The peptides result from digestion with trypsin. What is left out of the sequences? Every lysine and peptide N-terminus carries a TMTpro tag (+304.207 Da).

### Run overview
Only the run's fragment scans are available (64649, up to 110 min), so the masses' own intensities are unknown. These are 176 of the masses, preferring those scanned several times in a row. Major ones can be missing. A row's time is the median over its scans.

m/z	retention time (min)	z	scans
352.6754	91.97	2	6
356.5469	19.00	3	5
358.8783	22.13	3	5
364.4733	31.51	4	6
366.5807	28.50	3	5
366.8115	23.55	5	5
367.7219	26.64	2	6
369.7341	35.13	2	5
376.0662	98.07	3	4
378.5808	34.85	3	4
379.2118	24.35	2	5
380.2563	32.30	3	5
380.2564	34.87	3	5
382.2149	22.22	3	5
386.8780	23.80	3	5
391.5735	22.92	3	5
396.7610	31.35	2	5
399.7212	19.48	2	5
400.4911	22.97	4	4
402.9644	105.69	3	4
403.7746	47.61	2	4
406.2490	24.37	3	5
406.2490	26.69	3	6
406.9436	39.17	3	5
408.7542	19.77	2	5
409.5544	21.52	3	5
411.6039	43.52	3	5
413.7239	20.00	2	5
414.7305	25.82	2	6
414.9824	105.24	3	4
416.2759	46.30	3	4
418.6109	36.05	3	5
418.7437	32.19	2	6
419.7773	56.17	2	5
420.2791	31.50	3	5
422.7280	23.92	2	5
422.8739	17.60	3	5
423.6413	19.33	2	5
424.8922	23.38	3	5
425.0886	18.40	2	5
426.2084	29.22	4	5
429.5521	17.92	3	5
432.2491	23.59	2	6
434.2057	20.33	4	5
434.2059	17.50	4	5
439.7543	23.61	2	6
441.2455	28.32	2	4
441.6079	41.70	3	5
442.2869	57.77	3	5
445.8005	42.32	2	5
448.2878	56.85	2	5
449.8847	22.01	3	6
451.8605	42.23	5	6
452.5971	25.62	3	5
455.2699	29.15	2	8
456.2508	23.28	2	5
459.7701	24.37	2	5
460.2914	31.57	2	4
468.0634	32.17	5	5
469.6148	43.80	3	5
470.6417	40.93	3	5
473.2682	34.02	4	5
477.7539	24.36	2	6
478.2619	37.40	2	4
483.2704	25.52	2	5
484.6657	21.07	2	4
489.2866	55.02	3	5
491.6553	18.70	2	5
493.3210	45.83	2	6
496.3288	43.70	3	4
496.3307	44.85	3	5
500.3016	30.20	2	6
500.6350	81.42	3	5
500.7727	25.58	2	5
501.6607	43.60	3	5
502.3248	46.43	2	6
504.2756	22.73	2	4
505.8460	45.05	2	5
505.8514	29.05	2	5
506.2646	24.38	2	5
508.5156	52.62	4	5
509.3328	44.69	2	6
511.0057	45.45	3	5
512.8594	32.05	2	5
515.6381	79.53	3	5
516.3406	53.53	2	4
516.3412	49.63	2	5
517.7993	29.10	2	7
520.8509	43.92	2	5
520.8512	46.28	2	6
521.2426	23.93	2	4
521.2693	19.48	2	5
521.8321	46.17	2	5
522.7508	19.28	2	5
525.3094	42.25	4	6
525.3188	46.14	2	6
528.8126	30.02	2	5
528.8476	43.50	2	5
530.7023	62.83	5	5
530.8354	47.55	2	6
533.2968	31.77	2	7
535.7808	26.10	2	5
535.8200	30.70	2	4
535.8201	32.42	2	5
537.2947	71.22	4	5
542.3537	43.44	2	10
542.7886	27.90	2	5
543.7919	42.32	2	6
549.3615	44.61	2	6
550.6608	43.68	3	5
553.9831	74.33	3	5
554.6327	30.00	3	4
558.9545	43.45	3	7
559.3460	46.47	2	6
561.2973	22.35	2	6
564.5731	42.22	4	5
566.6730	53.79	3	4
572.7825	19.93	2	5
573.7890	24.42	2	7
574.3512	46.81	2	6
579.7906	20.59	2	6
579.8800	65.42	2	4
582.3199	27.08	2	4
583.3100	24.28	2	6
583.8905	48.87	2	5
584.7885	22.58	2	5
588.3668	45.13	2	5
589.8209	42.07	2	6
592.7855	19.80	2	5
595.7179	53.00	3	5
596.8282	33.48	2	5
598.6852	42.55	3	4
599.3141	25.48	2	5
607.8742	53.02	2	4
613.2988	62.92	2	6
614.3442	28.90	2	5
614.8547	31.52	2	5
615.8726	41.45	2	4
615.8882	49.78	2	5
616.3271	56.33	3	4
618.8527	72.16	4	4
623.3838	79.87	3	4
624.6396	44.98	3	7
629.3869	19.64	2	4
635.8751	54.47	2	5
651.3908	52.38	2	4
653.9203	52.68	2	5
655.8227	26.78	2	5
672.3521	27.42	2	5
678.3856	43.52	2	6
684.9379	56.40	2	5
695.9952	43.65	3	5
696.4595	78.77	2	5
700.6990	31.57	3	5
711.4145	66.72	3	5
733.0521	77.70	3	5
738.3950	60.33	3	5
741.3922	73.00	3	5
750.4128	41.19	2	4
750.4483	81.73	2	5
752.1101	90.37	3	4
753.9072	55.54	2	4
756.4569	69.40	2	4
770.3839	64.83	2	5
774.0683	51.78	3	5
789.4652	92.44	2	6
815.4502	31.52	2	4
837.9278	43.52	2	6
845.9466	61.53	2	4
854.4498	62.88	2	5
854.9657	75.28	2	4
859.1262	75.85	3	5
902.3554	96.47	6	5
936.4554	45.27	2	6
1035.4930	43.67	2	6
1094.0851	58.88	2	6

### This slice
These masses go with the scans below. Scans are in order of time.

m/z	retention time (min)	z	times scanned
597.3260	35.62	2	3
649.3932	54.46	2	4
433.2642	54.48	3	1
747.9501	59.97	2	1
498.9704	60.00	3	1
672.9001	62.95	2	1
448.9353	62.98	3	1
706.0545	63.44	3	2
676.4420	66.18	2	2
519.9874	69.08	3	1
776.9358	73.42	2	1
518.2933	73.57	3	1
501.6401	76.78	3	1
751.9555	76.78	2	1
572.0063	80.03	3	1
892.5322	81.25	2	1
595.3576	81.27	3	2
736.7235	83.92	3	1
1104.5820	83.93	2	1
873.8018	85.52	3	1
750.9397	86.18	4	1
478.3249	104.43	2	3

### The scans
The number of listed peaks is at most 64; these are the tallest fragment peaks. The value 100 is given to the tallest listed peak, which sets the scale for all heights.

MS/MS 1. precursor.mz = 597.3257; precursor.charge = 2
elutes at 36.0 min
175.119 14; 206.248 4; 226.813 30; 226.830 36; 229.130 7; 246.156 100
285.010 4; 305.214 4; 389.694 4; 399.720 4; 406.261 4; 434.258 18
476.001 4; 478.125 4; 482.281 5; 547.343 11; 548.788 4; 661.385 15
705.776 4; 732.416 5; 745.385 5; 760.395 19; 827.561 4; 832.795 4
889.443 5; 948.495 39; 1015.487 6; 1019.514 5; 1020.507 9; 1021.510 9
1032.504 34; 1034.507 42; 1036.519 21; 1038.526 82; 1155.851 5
Top hit: ELNATDAR
Confidence: 0.85
Matched peaks: y1 at 175.119 | y2-NH3 at 229.130 | y2 at 246.156 | tag ion at 305.214 | a1 at 406.261 | b1 at 434.258 | b2 at 547.343 | b3 at 661.385 | b4 at 732.416 | y7 at 760.395 | b6 at 948.495

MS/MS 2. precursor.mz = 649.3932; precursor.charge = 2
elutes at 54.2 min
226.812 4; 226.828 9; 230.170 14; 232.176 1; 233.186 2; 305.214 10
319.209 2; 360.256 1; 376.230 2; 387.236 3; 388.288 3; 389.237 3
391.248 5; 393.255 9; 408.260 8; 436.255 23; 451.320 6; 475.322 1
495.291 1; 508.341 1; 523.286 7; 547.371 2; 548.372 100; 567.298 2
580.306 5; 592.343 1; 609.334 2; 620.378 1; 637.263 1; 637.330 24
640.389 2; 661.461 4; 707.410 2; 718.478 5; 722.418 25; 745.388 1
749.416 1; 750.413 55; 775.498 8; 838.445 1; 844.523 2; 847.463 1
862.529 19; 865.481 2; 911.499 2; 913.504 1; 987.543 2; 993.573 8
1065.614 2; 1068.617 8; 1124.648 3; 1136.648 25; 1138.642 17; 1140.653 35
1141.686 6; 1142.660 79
Top hit: MSGGLPK
Confidence: 0.99
Matched peaks: tag ion at 305.214 | a1 at 408.260 | b1 at 436.255 | y1 at 451.320 | a2 at 495.291 | b2 at 523.286 | y2 at 548.372 | b3 at 580.306 | a4 at 609.334 | b4 at 637.330 | precursor-H2O^2 at 640.389 | y3 at 661.461 | y4 at 718.478 | a5 at 722.418 | b5 at 750.413 | y5 at 775.498 | y6-H2O at 844.523 | b6 at 847.463 | y6 at 862.529

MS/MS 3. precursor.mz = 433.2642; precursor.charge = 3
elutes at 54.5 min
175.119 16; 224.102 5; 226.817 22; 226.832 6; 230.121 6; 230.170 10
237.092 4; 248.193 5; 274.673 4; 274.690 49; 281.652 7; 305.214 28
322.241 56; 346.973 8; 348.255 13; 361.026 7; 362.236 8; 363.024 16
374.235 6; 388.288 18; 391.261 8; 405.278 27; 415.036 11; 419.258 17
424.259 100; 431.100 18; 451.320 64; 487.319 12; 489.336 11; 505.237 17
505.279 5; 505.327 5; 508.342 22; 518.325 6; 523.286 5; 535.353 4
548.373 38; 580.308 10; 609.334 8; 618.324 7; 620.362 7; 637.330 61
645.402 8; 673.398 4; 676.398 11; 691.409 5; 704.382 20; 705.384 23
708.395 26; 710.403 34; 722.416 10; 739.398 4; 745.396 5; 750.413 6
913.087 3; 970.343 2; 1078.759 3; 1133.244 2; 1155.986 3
Same neutral mass as scan 2, in a different charge state and at about the same time. Shared peaks include scan 2's b2, b3, b4, b5, y1 and y2.
Top hit: MSGGLPK
Confidence: 0.95
Matched peaks: y2^2 at 274.690 | tag ion at 305.214 | y1 at 451.320 | b2-H2O at 505.279 | b2 at 523.286 | y2 at 548.373 | b3 at 580.308 | a4 at 609.334 | b4 at 637.330 | a5 at 722.416 | b5 at 750.413

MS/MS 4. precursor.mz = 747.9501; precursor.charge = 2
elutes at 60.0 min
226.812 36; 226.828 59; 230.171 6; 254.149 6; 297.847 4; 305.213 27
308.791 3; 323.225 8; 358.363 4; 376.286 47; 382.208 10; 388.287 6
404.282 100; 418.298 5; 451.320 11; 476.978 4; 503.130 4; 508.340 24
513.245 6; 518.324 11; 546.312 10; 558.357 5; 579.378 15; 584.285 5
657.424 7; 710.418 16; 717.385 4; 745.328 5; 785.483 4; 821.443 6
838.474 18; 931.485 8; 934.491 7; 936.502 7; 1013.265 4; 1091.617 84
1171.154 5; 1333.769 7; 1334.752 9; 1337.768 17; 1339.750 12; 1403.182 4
Top hit: VPGVQMAGK
Confidence: 0.99
Matched peaks: int PGV at 254.149 | tag ion at 305.213 | a1 at 376.286 | int PGVQ at 382.208 | b1 at 404.282 | y1 at 451.320 | y2 at 508.340 | int PGVQM at 513.245 | y8^2 at 546.312 | b3 at 558.357 | y3 at 579.378 | int PGVQMA at 584.285 | b4 at 657.424 | y4 at 710.418 | b5 at 785.483 | y5-NH3 at 821.443 | y5 at 838.474 | y8 at 1091.617

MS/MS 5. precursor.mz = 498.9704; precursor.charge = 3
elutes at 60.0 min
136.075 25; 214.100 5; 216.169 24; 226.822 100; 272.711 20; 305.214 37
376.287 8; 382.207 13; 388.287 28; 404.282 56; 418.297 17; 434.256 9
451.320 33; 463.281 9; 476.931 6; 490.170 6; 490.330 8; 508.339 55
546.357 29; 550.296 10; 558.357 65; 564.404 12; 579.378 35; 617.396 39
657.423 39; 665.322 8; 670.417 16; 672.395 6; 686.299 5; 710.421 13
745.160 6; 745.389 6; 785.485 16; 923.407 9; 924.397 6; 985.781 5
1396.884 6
Same neutral mass as scan 4, in a different charge state and at about the same time. The peaks in common include that scan's b1, b3, b4, b5, y1, y2, y3 and y4.
Top hit: VPGVQMAGK
Confidence: 0.99
Matched peaks: tag ion at 305.214 | a1 at 376.287 | int PGVQ at 382.207 | b1 at 404.282 | y1 at 451.320 | y2-H2O at 490.330 | y2 at 508.339 | b3 at 558.357 | y3 at 579.378 | b4 at 657.423 | y4 at 710.421 | b5 at 785.485

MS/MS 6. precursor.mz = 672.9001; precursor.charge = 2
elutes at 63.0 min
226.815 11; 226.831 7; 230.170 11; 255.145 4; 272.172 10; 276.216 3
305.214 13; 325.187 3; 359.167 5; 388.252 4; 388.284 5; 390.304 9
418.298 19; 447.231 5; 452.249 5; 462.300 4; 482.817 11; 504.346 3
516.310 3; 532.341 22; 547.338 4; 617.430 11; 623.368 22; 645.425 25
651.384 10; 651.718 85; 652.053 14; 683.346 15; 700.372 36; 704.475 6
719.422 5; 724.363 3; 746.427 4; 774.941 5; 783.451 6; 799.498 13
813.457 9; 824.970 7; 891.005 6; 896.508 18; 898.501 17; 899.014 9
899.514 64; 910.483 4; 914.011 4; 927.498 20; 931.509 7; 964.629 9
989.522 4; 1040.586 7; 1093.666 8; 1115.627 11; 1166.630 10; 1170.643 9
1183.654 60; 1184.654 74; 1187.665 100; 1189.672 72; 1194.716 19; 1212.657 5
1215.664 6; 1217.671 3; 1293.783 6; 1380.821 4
Top hit: LNLPGVANSR
Confidence: 0.99
Matched peaks: tag ion at 305.214 | y3-NH3 at 359.167 | a1 at 390.304 | b1 at 418.298 | y4 at 447.231 | a2 at 504.346 | b2 at 532.341 | a3 at 617.430 | b3 at 645.425 | y7-NH3 at 683.346 | y7 at 700.372 | b5 at 799.498 | y8 at 813.457 | y9 at 927.498
Probably mixed in: M[+15.9949]QGSVTEFLKPR [z=3] - y2 at 272.172 | y3 at 704.475 | b4 at 724.363 | y5 at 964.629 | y6 at 1093.666 | y7 at 1194.716 | y8 at 1293.783 | y9 at 1380.821

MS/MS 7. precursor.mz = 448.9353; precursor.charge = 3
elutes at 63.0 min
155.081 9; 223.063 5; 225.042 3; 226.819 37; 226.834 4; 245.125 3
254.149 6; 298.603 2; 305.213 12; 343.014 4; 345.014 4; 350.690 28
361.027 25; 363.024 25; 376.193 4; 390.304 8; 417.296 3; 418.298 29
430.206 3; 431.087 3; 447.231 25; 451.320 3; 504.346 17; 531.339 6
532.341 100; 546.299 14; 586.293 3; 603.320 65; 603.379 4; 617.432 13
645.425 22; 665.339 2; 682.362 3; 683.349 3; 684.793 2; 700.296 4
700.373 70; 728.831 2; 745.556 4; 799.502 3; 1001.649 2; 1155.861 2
Same neutral mass as scan 6, at another charge and at about the same time. Recurring here: that scan's b1, b2, b3, b5, y4 and y7.
Top hit: LNLPGVANSR
Confidence: 0.99
Matched peaks: int PG at 155.081 | y2-NH3 at 245.125 | int PGV at 254.149 | tag ion at 305.213 | y7^2 at 350.690 | y3 at 376.193 | a1 at 390.304 | b1 at 418.298 | y4-NH3 at 430.206 | y4 at 447.231 | a2 at 504.346 | b2 at 532.341 | y5 at 546.299 | y6-NH3 at 586.293 | y6 at 603.320 | a3 at 617.432 | b3 at 645.425 | y7-H2O at 682.362 | y7-NH3 at 683.349 | y7 at 700.373 | b5 at 799.502

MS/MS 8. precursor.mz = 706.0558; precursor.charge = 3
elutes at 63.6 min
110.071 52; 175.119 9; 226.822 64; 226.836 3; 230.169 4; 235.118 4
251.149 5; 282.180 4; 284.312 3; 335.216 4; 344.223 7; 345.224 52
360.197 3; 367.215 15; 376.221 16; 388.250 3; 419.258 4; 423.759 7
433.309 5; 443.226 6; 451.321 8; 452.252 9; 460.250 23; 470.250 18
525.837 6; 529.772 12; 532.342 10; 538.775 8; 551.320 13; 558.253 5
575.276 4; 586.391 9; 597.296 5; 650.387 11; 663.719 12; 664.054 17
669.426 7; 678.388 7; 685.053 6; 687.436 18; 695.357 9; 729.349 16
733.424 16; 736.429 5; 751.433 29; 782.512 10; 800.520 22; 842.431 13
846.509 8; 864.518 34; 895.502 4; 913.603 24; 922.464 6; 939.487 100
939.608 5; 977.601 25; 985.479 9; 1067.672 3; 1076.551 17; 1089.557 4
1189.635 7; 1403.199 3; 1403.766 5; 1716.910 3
Top hit: no peptide assigned

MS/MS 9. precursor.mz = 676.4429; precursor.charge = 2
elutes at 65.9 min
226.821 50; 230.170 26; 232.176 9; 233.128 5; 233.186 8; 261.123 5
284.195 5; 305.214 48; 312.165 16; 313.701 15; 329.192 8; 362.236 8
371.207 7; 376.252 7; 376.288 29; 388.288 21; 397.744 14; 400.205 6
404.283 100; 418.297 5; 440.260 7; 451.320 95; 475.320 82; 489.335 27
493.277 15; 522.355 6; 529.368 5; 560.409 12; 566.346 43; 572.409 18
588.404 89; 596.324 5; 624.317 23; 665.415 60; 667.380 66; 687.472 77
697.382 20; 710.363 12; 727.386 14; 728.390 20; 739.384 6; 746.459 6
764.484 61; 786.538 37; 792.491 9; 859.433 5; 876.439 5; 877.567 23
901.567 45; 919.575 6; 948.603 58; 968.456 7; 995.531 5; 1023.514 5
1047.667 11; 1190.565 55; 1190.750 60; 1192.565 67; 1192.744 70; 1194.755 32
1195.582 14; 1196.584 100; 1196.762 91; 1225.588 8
Top hit: VAIVVDK
Confidence: 0.99
Matched peaks: int AIV at 284.195 | tag ion at 305.214 | a1 at 376.288 | b1 at 404.283 | y1 at 451.320 | b2 at 475.320 | a3 at 560.409 | y2 at 566.346 | b3 at 588.404 | y3 at 665.415 | b4 at 687.472 | y4 at 764.484 | b5 at 786.538 | y5 at 877.567 | b6 at 901.567 | y6 at 948.603

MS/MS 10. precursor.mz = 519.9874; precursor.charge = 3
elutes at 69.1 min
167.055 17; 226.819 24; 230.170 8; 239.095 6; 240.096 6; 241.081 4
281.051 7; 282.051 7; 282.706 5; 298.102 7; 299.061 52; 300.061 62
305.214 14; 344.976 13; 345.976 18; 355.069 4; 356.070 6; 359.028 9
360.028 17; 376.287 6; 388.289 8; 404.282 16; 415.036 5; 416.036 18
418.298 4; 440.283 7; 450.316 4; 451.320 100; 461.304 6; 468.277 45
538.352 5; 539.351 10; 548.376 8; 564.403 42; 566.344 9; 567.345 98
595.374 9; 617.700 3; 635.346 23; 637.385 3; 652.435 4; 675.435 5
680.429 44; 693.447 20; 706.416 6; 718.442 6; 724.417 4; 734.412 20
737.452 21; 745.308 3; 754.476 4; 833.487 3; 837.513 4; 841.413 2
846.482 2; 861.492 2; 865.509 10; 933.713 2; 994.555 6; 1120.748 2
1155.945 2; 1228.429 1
Top hit: YVLGQELK
Confidence: 0.99
Matched peaks: y2^2 at 282.706 | tag ion at 305.214 | a1 at 440.283 | y1 at 451.320 | b1 at 468.277 | a2 at 539.351 | y2 at 564.403 | b2 at 567.345 | a3 at 652.435 | y3-H2O at 675.435 | b3 at 680.429 | y3 at 693.447 | b4 at 737.452 | a5 at 837.513 | y5-NH3 at 861.492 | b5 at 865.509 | b6 at 994.555

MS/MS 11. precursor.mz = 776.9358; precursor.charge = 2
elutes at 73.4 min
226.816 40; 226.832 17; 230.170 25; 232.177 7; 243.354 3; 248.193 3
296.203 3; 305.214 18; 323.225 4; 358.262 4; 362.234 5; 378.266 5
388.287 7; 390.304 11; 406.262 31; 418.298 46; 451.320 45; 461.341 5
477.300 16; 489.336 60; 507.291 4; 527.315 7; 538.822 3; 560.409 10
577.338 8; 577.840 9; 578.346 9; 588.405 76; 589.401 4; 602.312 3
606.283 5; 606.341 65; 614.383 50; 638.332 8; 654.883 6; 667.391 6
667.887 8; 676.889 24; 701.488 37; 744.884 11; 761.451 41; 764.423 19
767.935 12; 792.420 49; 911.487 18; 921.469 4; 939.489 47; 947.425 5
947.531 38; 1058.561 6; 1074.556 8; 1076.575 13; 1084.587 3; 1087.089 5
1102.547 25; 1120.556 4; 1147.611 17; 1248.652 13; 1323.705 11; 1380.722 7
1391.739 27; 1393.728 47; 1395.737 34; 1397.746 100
Top hit: TAEWFYK
Confidence: 0.99
Matched peaks: tag ion at 305.214 | a1 at 378.266 | b1 at 406.262 | y1 at 451.320 | b2 at 477.300 | a3 at 578.346 | b3 at 606.341 | y2 at 614.383 | y3 at 761.451 | a4 at 764.423 | precursor-H2O^2 at 767.935 | b4 at 792.420 | b5 at 939.489 | y4 at 947.531 | y5-H2O at 1058.561 | a6 at 1074.556 | y5 at 1076.575 | b6 at 1102.547 | y6 at 1147.611

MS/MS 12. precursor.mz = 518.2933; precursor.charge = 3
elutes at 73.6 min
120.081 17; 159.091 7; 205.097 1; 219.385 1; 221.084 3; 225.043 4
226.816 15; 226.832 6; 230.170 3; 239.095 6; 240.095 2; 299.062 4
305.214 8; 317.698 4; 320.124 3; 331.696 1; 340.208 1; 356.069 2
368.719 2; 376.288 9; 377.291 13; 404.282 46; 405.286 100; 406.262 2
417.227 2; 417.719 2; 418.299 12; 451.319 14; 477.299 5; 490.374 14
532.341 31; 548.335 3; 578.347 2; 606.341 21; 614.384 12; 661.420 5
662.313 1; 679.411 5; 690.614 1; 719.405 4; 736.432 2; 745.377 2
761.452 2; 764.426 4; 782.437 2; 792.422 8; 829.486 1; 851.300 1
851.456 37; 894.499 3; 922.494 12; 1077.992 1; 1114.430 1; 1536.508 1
Same neutral mass as scan 11, in a different charge state and at about the same time. The peaks in common include that scan's b1, b2, b3, b4, y1, y2 and y3.
Top hit: TAEWFYK
Confidence: 0.98
Matched peaks: imm F at 120.081 | imm W at 159.091 | tag ion at 305.214 | b1 at 406.262 | y1 at 451.319 | b2 at 477.299 | a3 at 578.347 | b3 at 606.341 | y2 at 614.384 | y3 at 761.452 | a4 at 764.426 | b4 at 792.422

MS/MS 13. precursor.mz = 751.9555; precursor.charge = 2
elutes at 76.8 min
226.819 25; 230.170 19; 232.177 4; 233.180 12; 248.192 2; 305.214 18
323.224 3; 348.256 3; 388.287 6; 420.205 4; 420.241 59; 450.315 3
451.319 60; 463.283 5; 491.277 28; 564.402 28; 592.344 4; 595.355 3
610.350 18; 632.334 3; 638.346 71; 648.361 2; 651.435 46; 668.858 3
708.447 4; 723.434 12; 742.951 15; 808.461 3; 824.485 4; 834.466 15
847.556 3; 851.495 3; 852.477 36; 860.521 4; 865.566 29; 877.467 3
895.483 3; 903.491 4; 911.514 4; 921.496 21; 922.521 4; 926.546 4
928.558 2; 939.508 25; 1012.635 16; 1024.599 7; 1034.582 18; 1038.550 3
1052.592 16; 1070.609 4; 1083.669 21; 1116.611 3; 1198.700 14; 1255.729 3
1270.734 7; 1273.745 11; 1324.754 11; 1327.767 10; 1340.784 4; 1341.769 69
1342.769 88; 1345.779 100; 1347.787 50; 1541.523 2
Top hit: DAFLTSLK
Confidence: 0.99
Matched peaks: tag ion at 305.214 | b1 at 420.241 | y1 at 451.319 | a2 at 463.283 | b2 at 491.277 | y2 at 564.402 | a3 at 610.350 | b3 at 638.346 | y3 at 651.435 | precursor-H2O^2 at 742.951 | a5 at 824.485 | b5-H2O at 834.466 | y5-H2O at 847.556 | b5 at 852.477 | y5 at 865.566 | a6 at 911.514 | b6-H2O at 921.496 | b6 at 939.508 | y6 at 1012.635 | a7 at 1024.599 | b7-H2O at 1034.582 | b7 at 1052.592 | y7 at 1083.669

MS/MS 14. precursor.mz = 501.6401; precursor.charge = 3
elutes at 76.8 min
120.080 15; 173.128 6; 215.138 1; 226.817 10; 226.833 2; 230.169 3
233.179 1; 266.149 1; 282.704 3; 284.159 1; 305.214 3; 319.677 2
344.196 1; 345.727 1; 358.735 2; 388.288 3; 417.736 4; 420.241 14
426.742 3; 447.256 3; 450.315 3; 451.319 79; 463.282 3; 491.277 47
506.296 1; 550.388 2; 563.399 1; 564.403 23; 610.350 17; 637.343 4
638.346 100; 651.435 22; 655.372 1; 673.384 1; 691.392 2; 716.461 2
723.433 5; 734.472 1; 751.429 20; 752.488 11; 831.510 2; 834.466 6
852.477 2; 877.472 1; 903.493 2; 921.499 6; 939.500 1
The same neutral mass as scan 13, at another charge and at about the same time. Shared peaks include scan 13's b1, b2, b3, b5, b6, y1, y2 and y3.
Top hit: DAFLTSLK
Confidence: 0.99
Matched peaks: imm F at 120.080 | int LT at 215.138 | y2^2 at 282.704 | tag ion at 305.214 | b1 at 420.241 | y1 at 451.319 | a2 at 463.282 | b2 at 491.277 | y2 at 564.403 | a3 at 610.350 | b3 at 638.346 | y3 at 651.435 | a4 at 723.433 | y4-H2O at 734.472 | b4 at 751.429 | y4 at 752.488 | b5-H2O at 834.466 | b5 at 852.477 | b6-H2O at 921.499 | b6 at 939.500

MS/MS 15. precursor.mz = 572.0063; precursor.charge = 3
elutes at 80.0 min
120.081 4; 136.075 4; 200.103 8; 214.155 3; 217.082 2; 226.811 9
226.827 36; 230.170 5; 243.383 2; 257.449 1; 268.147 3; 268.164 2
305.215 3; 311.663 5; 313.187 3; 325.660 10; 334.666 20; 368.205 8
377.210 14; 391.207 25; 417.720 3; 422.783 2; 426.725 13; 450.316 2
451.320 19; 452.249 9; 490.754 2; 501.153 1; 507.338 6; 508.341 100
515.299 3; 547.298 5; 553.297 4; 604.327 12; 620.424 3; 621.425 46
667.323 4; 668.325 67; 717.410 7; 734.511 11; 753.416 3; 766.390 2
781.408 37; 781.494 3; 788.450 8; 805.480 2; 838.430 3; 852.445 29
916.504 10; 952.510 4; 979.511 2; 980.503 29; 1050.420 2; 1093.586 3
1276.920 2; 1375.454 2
Top hit: M[+15.9949]TDIAQLLGK
Confidence: 0.99
Matched peaks: int AQ at 200.103 | int TD at 217.082 | tag ion at 305.215 | int IAQ at 313.187 | y1 at 451.320 | b1 at 452.249 | y2 at 508.341 | b2 at 553.297 | b3-CH4SO at 604.327 | y3 at 621.425 | b3 at 668.325 | b4-CH4SO at 717.410 | y4 at 734.511 | a4 at 753.416 | b4 at 781.408 | b5-CH4SO at 788.450 | b5 at 852.445 | b6-CH4SO at 916.504 | a6 at 952.510 | b6 at 980.503 | b7 at 1093.586

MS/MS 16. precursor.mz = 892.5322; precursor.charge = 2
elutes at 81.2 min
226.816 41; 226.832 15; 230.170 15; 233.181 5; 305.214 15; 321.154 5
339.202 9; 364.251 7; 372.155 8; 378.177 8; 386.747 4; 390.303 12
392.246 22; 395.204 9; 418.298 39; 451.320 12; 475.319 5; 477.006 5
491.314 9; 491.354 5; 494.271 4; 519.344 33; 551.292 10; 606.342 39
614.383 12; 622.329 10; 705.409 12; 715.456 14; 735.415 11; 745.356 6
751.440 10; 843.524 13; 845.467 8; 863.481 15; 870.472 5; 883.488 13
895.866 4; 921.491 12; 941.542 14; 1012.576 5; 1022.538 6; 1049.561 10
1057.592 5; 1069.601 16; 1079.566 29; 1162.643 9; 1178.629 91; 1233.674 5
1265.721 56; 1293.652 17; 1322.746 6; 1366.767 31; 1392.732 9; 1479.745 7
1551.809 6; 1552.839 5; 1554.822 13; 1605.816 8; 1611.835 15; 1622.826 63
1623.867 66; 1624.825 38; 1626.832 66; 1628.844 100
Top hit: LTPVGAPELVGSALR
Confidence: 0.90
Matched peaks: tag ion at 305.214 | a1 at 390.303 | b1 at 418.298 | a2 at 491.354 | b2 at 519.344 | b6 at 843.524 | y9 at 941.542 | y10 at 1012.576 | y13 at 1265.721 | y14 at 1366.767
Probably mixed in: SVDVGTWIAGVGYR [z=2] - y3 at 395.204 | b2 at 491.314 | y4 at 494.271 | y5 at 551.292 | b3 at 606.342 | y6 at 622.329 | b4 at 705.409 | y7 at 735.415 | b6 at 863.481 | y8 at 921.491 | y9 at 1022.538 | b7 at 1049.561 | y10 at 1079.566 | b8 at 1162.643 | y11 at 1178.629 | b9 at 1233.674 | y12 at 1293.652 | y13 at 1392.732

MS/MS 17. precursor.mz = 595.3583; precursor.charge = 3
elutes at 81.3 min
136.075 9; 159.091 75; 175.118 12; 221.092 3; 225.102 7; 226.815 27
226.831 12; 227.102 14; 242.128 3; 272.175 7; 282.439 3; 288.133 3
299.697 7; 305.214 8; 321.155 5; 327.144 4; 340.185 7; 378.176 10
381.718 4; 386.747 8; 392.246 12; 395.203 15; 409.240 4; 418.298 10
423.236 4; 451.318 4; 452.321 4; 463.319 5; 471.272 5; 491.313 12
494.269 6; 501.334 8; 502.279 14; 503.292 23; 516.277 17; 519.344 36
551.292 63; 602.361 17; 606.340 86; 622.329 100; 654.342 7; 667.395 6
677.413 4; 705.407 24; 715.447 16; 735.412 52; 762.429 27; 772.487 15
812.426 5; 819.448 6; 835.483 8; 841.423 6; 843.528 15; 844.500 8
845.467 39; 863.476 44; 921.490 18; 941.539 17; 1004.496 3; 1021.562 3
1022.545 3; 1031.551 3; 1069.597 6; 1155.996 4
The same neutral mass as scan 16, in a different charge state and at about the same time. Recurring here: scan 16's b1, b2, b6 and y9.
Top hit: LTPVGAPELVGSALR
Confidence: 0.99
Matched peaks: y1 at 175.118 | tag ion at 305.214 | b1 at 418.298 | y9^2 at 471.272 | b2-H2O at 501.334 | y5 at 503.292 | b2 at 519.344 | y6 at 602.361 | y7 at 715.447 | b5 at 772.487 | b6 at 843.528 | y9 at 941.539 | y11 at 1069.597
Probably mixed in: SVDVGTWIAGVGYR [z=3] - y3 at 395.203 | b2 at 491.313 | y4 at 494.269 | y5 at 551.292 | b3 at 606.340 | y6 at 622.329 | b4 at 705.407 | y7 at 735.412 | b5 at 762.429 | b6 at 863.476 | y8 at 921.490 | y9 at 1022.545

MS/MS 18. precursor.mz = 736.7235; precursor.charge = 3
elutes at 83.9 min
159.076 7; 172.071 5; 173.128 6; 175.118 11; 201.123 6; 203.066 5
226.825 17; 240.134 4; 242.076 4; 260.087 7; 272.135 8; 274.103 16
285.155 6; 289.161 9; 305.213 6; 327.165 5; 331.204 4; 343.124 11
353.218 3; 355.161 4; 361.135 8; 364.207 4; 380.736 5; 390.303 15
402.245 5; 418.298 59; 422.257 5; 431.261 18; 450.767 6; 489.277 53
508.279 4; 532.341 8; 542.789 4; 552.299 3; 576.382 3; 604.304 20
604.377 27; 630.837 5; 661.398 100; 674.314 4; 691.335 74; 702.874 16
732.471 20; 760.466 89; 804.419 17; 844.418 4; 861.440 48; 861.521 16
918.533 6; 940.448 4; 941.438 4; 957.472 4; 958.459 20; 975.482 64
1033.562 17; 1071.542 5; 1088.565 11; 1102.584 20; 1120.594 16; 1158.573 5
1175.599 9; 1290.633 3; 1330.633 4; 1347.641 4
Top hit: IWGVTGDSLNGLSDSLNR
Confidence: 0.99
Matched peaks: int TG at 159.076 | int NG at 172.071 | int VT-CO at 173.128 | y1 at 175.118 | int VT at 201.123 | int DS at 203.066 | int GDS-H2O at 242.076 | int GDS at 260.087 | y2-NH3 at 272.135 | int TGD at 274.103 | int LNG at 285.155 | y2 at 289.161 | tag ion at 305.213 | int TGDS at 361.135 | a1 at 390.303 | y3 at 402.245 | b1 at 418.298 | y4 at 489.277 | a2 at 576.382 | y5 at 604.304 | b2 at 604.377 | b3 at 661.398 | y6-NH3 at 674.314 | y6 at 691.335 | a4 at 732.471 | b4 at 760.466 | y7 at 804.419 | y8-NH3 at 844.418 | y8 at 861.440 | b5 at 861.521 | b6 at 918.533 | y9-H2O at 957.472 | y9-NH3 at 958.459 | y9 at 975.482 | b7 at 1033.562 | y10-NH3 at 1071.542 | y10 at 1088.565 | b8-H2O at 1102.584 | b8 at 1120.594 | y11-NH3 at 1158.573 | y11 at 1175.599 | y12 at 1290.633 | y13 at 1347.641

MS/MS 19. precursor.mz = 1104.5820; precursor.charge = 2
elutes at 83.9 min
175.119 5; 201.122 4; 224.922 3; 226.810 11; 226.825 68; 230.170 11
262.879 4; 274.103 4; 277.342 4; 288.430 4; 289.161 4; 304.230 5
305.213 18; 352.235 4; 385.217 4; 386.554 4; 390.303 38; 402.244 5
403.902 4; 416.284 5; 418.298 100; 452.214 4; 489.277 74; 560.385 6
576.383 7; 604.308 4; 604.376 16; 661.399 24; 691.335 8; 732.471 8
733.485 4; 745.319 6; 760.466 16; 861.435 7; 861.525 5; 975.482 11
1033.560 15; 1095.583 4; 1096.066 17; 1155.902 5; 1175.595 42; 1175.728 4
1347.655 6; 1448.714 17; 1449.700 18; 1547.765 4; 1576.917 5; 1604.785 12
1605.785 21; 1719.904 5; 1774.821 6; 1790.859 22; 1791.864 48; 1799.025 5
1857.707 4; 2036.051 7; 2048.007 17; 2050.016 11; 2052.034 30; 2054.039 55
The same neutral mass as scan 18, at another charge and at about the same time. Shared peaks include that scan's y3, y4, y5, y6, y8, y9, y11 and y13.
Top hit: IWGVTGDSLNGLSDSLNR
Confidence: 0.99
Matched peaks: y1 at 175.119 | int VT at 201.122 | int TGD at 274.103 | y2 at 289.161 | tag ion at 305.213 | y3-NH3 at 385.217 | a1 at 390.303 | y3 at 402.244 | b1 at 418.298 | y4 at 489.277 | a2 at 576.383 | y5 at 604.308 | b2 at 604.376 | b3 at 661.399 | y6 at 691.335 | a4 at 732.471 | b4 at 760.466 | y8 at 861.435 | y9 at 975.482 | b7 at 1033.560 | precursor-H2O^2 at 1095.583 | precursor-NH3^2 at 1096.066 | y11 at 1175.595 | y13 at 1347.655 | y15 at 1547.765 | y16 at 1604.785 | y16+i at 1605.785 | y17 at 1790.859

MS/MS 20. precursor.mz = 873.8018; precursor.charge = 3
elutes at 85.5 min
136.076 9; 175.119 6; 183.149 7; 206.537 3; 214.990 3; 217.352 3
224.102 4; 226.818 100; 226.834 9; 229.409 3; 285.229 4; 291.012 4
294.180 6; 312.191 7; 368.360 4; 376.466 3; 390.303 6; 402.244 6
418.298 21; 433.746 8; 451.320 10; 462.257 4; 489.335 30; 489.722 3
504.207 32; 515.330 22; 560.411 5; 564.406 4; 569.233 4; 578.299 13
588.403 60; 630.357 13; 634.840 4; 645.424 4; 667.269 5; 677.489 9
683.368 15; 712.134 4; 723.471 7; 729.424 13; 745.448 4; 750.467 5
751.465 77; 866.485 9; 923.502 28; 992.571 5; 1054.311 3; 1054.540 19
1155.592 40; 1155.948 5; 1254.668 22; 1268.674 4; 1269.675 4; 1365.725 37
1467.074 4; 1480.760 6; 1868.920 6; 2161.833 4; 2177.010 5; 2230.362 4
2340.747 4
Top hit: IAVYPGSFDPITMGHVDIINR
Confidence: 0.99
Matched peaks: imm Y at 136.076 | y1 at 175.119 | int PIT-H2O at 294.180 | int PIT at 312.191 | a1 at 390.303 | y3 at 402.244 | b1 at 418.298 | y7^2 at 433.746 | y8^2 at 462.257 | b2 at 489.335 | int PGSFD at 504.207 | y4 at 515.330 | a3 at 560.411 | y10^2 at 578.299 | b3 at 588.403 | y5 at 630.357 | y11^2 at 634.840 | y12^2 at 683.368 | a4 at 723.471 | y6 at 729.424 | b4 at 751.465 | y7 at 866.485 | y8 at 923.502 | b7 at 992.571 | y9 at 1054.540 | y10 at 1155.592 | b9 at 1254.668 | y11 at 1268.674 | y11+i at 1269.675 | y12 at 1365.725 | y13 at 1480.760 | y17 at 1868.920

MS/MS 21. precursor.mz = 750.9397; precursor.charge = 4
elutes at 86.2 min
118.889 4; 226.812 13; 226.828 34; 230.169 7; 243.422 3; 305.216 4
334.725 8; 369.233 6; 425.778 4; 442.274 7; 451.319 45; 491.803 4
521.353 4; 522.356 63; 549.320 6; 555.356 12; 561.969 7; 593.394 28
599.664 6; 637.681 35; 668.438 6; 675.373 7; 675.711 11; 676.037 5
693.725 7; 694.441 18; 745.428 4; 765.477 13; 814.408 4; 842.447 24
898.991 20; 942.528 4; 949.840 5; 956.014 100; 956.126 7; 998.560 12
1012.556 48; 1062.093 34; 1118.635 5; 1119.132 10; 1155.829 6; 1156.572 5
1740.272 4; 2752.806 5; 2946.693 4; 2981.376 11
Top hit: HIISINDLSRDDLNLVLATAAK
Confidence: 0.99
Matched peaks: tag ion at 305.216 | b3^2 at 334.725 | b4-H2O^2 at 369.233 | b5-H2O^2 at 425.778 | b1 at 442.274 | y1 at 451.319 | b6^2 at 491.803 | y2 at 522.356 | b7^2 at 549.320 | b2 at 555.356 | b12^3 at 561.969 | y3 at 593.394 | b13^3 at 599.664 | b14^3 at 637.681 | b3 at 668.438 | b15^3 at 675.373 | b15^3+i at 675.711 | y4 at 694.441 | y5 at 765.477 | b12^2 at 842.447 | b13^2 at 898.991 | b14^2 at 956.014 | b15^2 at 1012.556 | b16^2 at 1062.093 | b17^2 at 1118.635 | b17^2+i at 1119.132

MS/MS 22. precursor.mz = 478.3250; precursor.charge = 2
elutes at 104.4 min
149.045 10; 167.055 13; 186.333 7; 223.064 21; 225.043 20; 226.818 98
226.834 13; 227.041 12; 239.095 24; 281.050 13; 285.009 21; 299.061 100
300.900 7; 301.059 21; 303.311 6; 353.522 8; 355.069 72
Top hit: no reliable match

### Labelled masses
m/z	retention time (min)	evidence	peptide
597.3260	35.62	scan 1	ELNATDAR
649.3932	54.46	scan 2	MSGGLPK
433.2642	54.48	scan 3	MSGGLPK
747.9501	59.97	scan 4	VPGVQMAGK
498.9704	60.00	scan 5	VPGVQMAGK
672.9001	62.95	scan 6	LNLPGVANSR
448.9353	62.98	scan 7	LNLPGVANSR
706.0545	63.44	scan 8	unlabelled
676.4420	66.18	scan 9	VAIVVDK
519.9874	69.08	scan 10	YVLGQELK
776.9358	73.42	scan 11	TAEWFYK
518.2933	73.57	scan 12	TAEWFYK
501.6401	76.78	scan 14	DAFLTSLK
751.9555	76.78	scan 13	DAFLTSLK
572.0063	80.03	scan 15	M[+15.9949]TDIAQLLGK
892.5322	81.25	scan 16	LTPVGAPELVGSALR
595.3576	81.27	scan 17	LTPVGAPELVGSALR
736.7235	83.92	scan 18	IWGVTGDSLNGLSDSLNR
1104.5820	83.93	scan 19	IWGVTGDSLNGLSDSLNR
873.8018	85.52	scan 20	IAVYPGSFDPITMGHVDIINR
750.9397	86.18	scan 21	HIISINDLSRDDLNLVLATAAK
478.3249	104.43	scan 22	unlabelled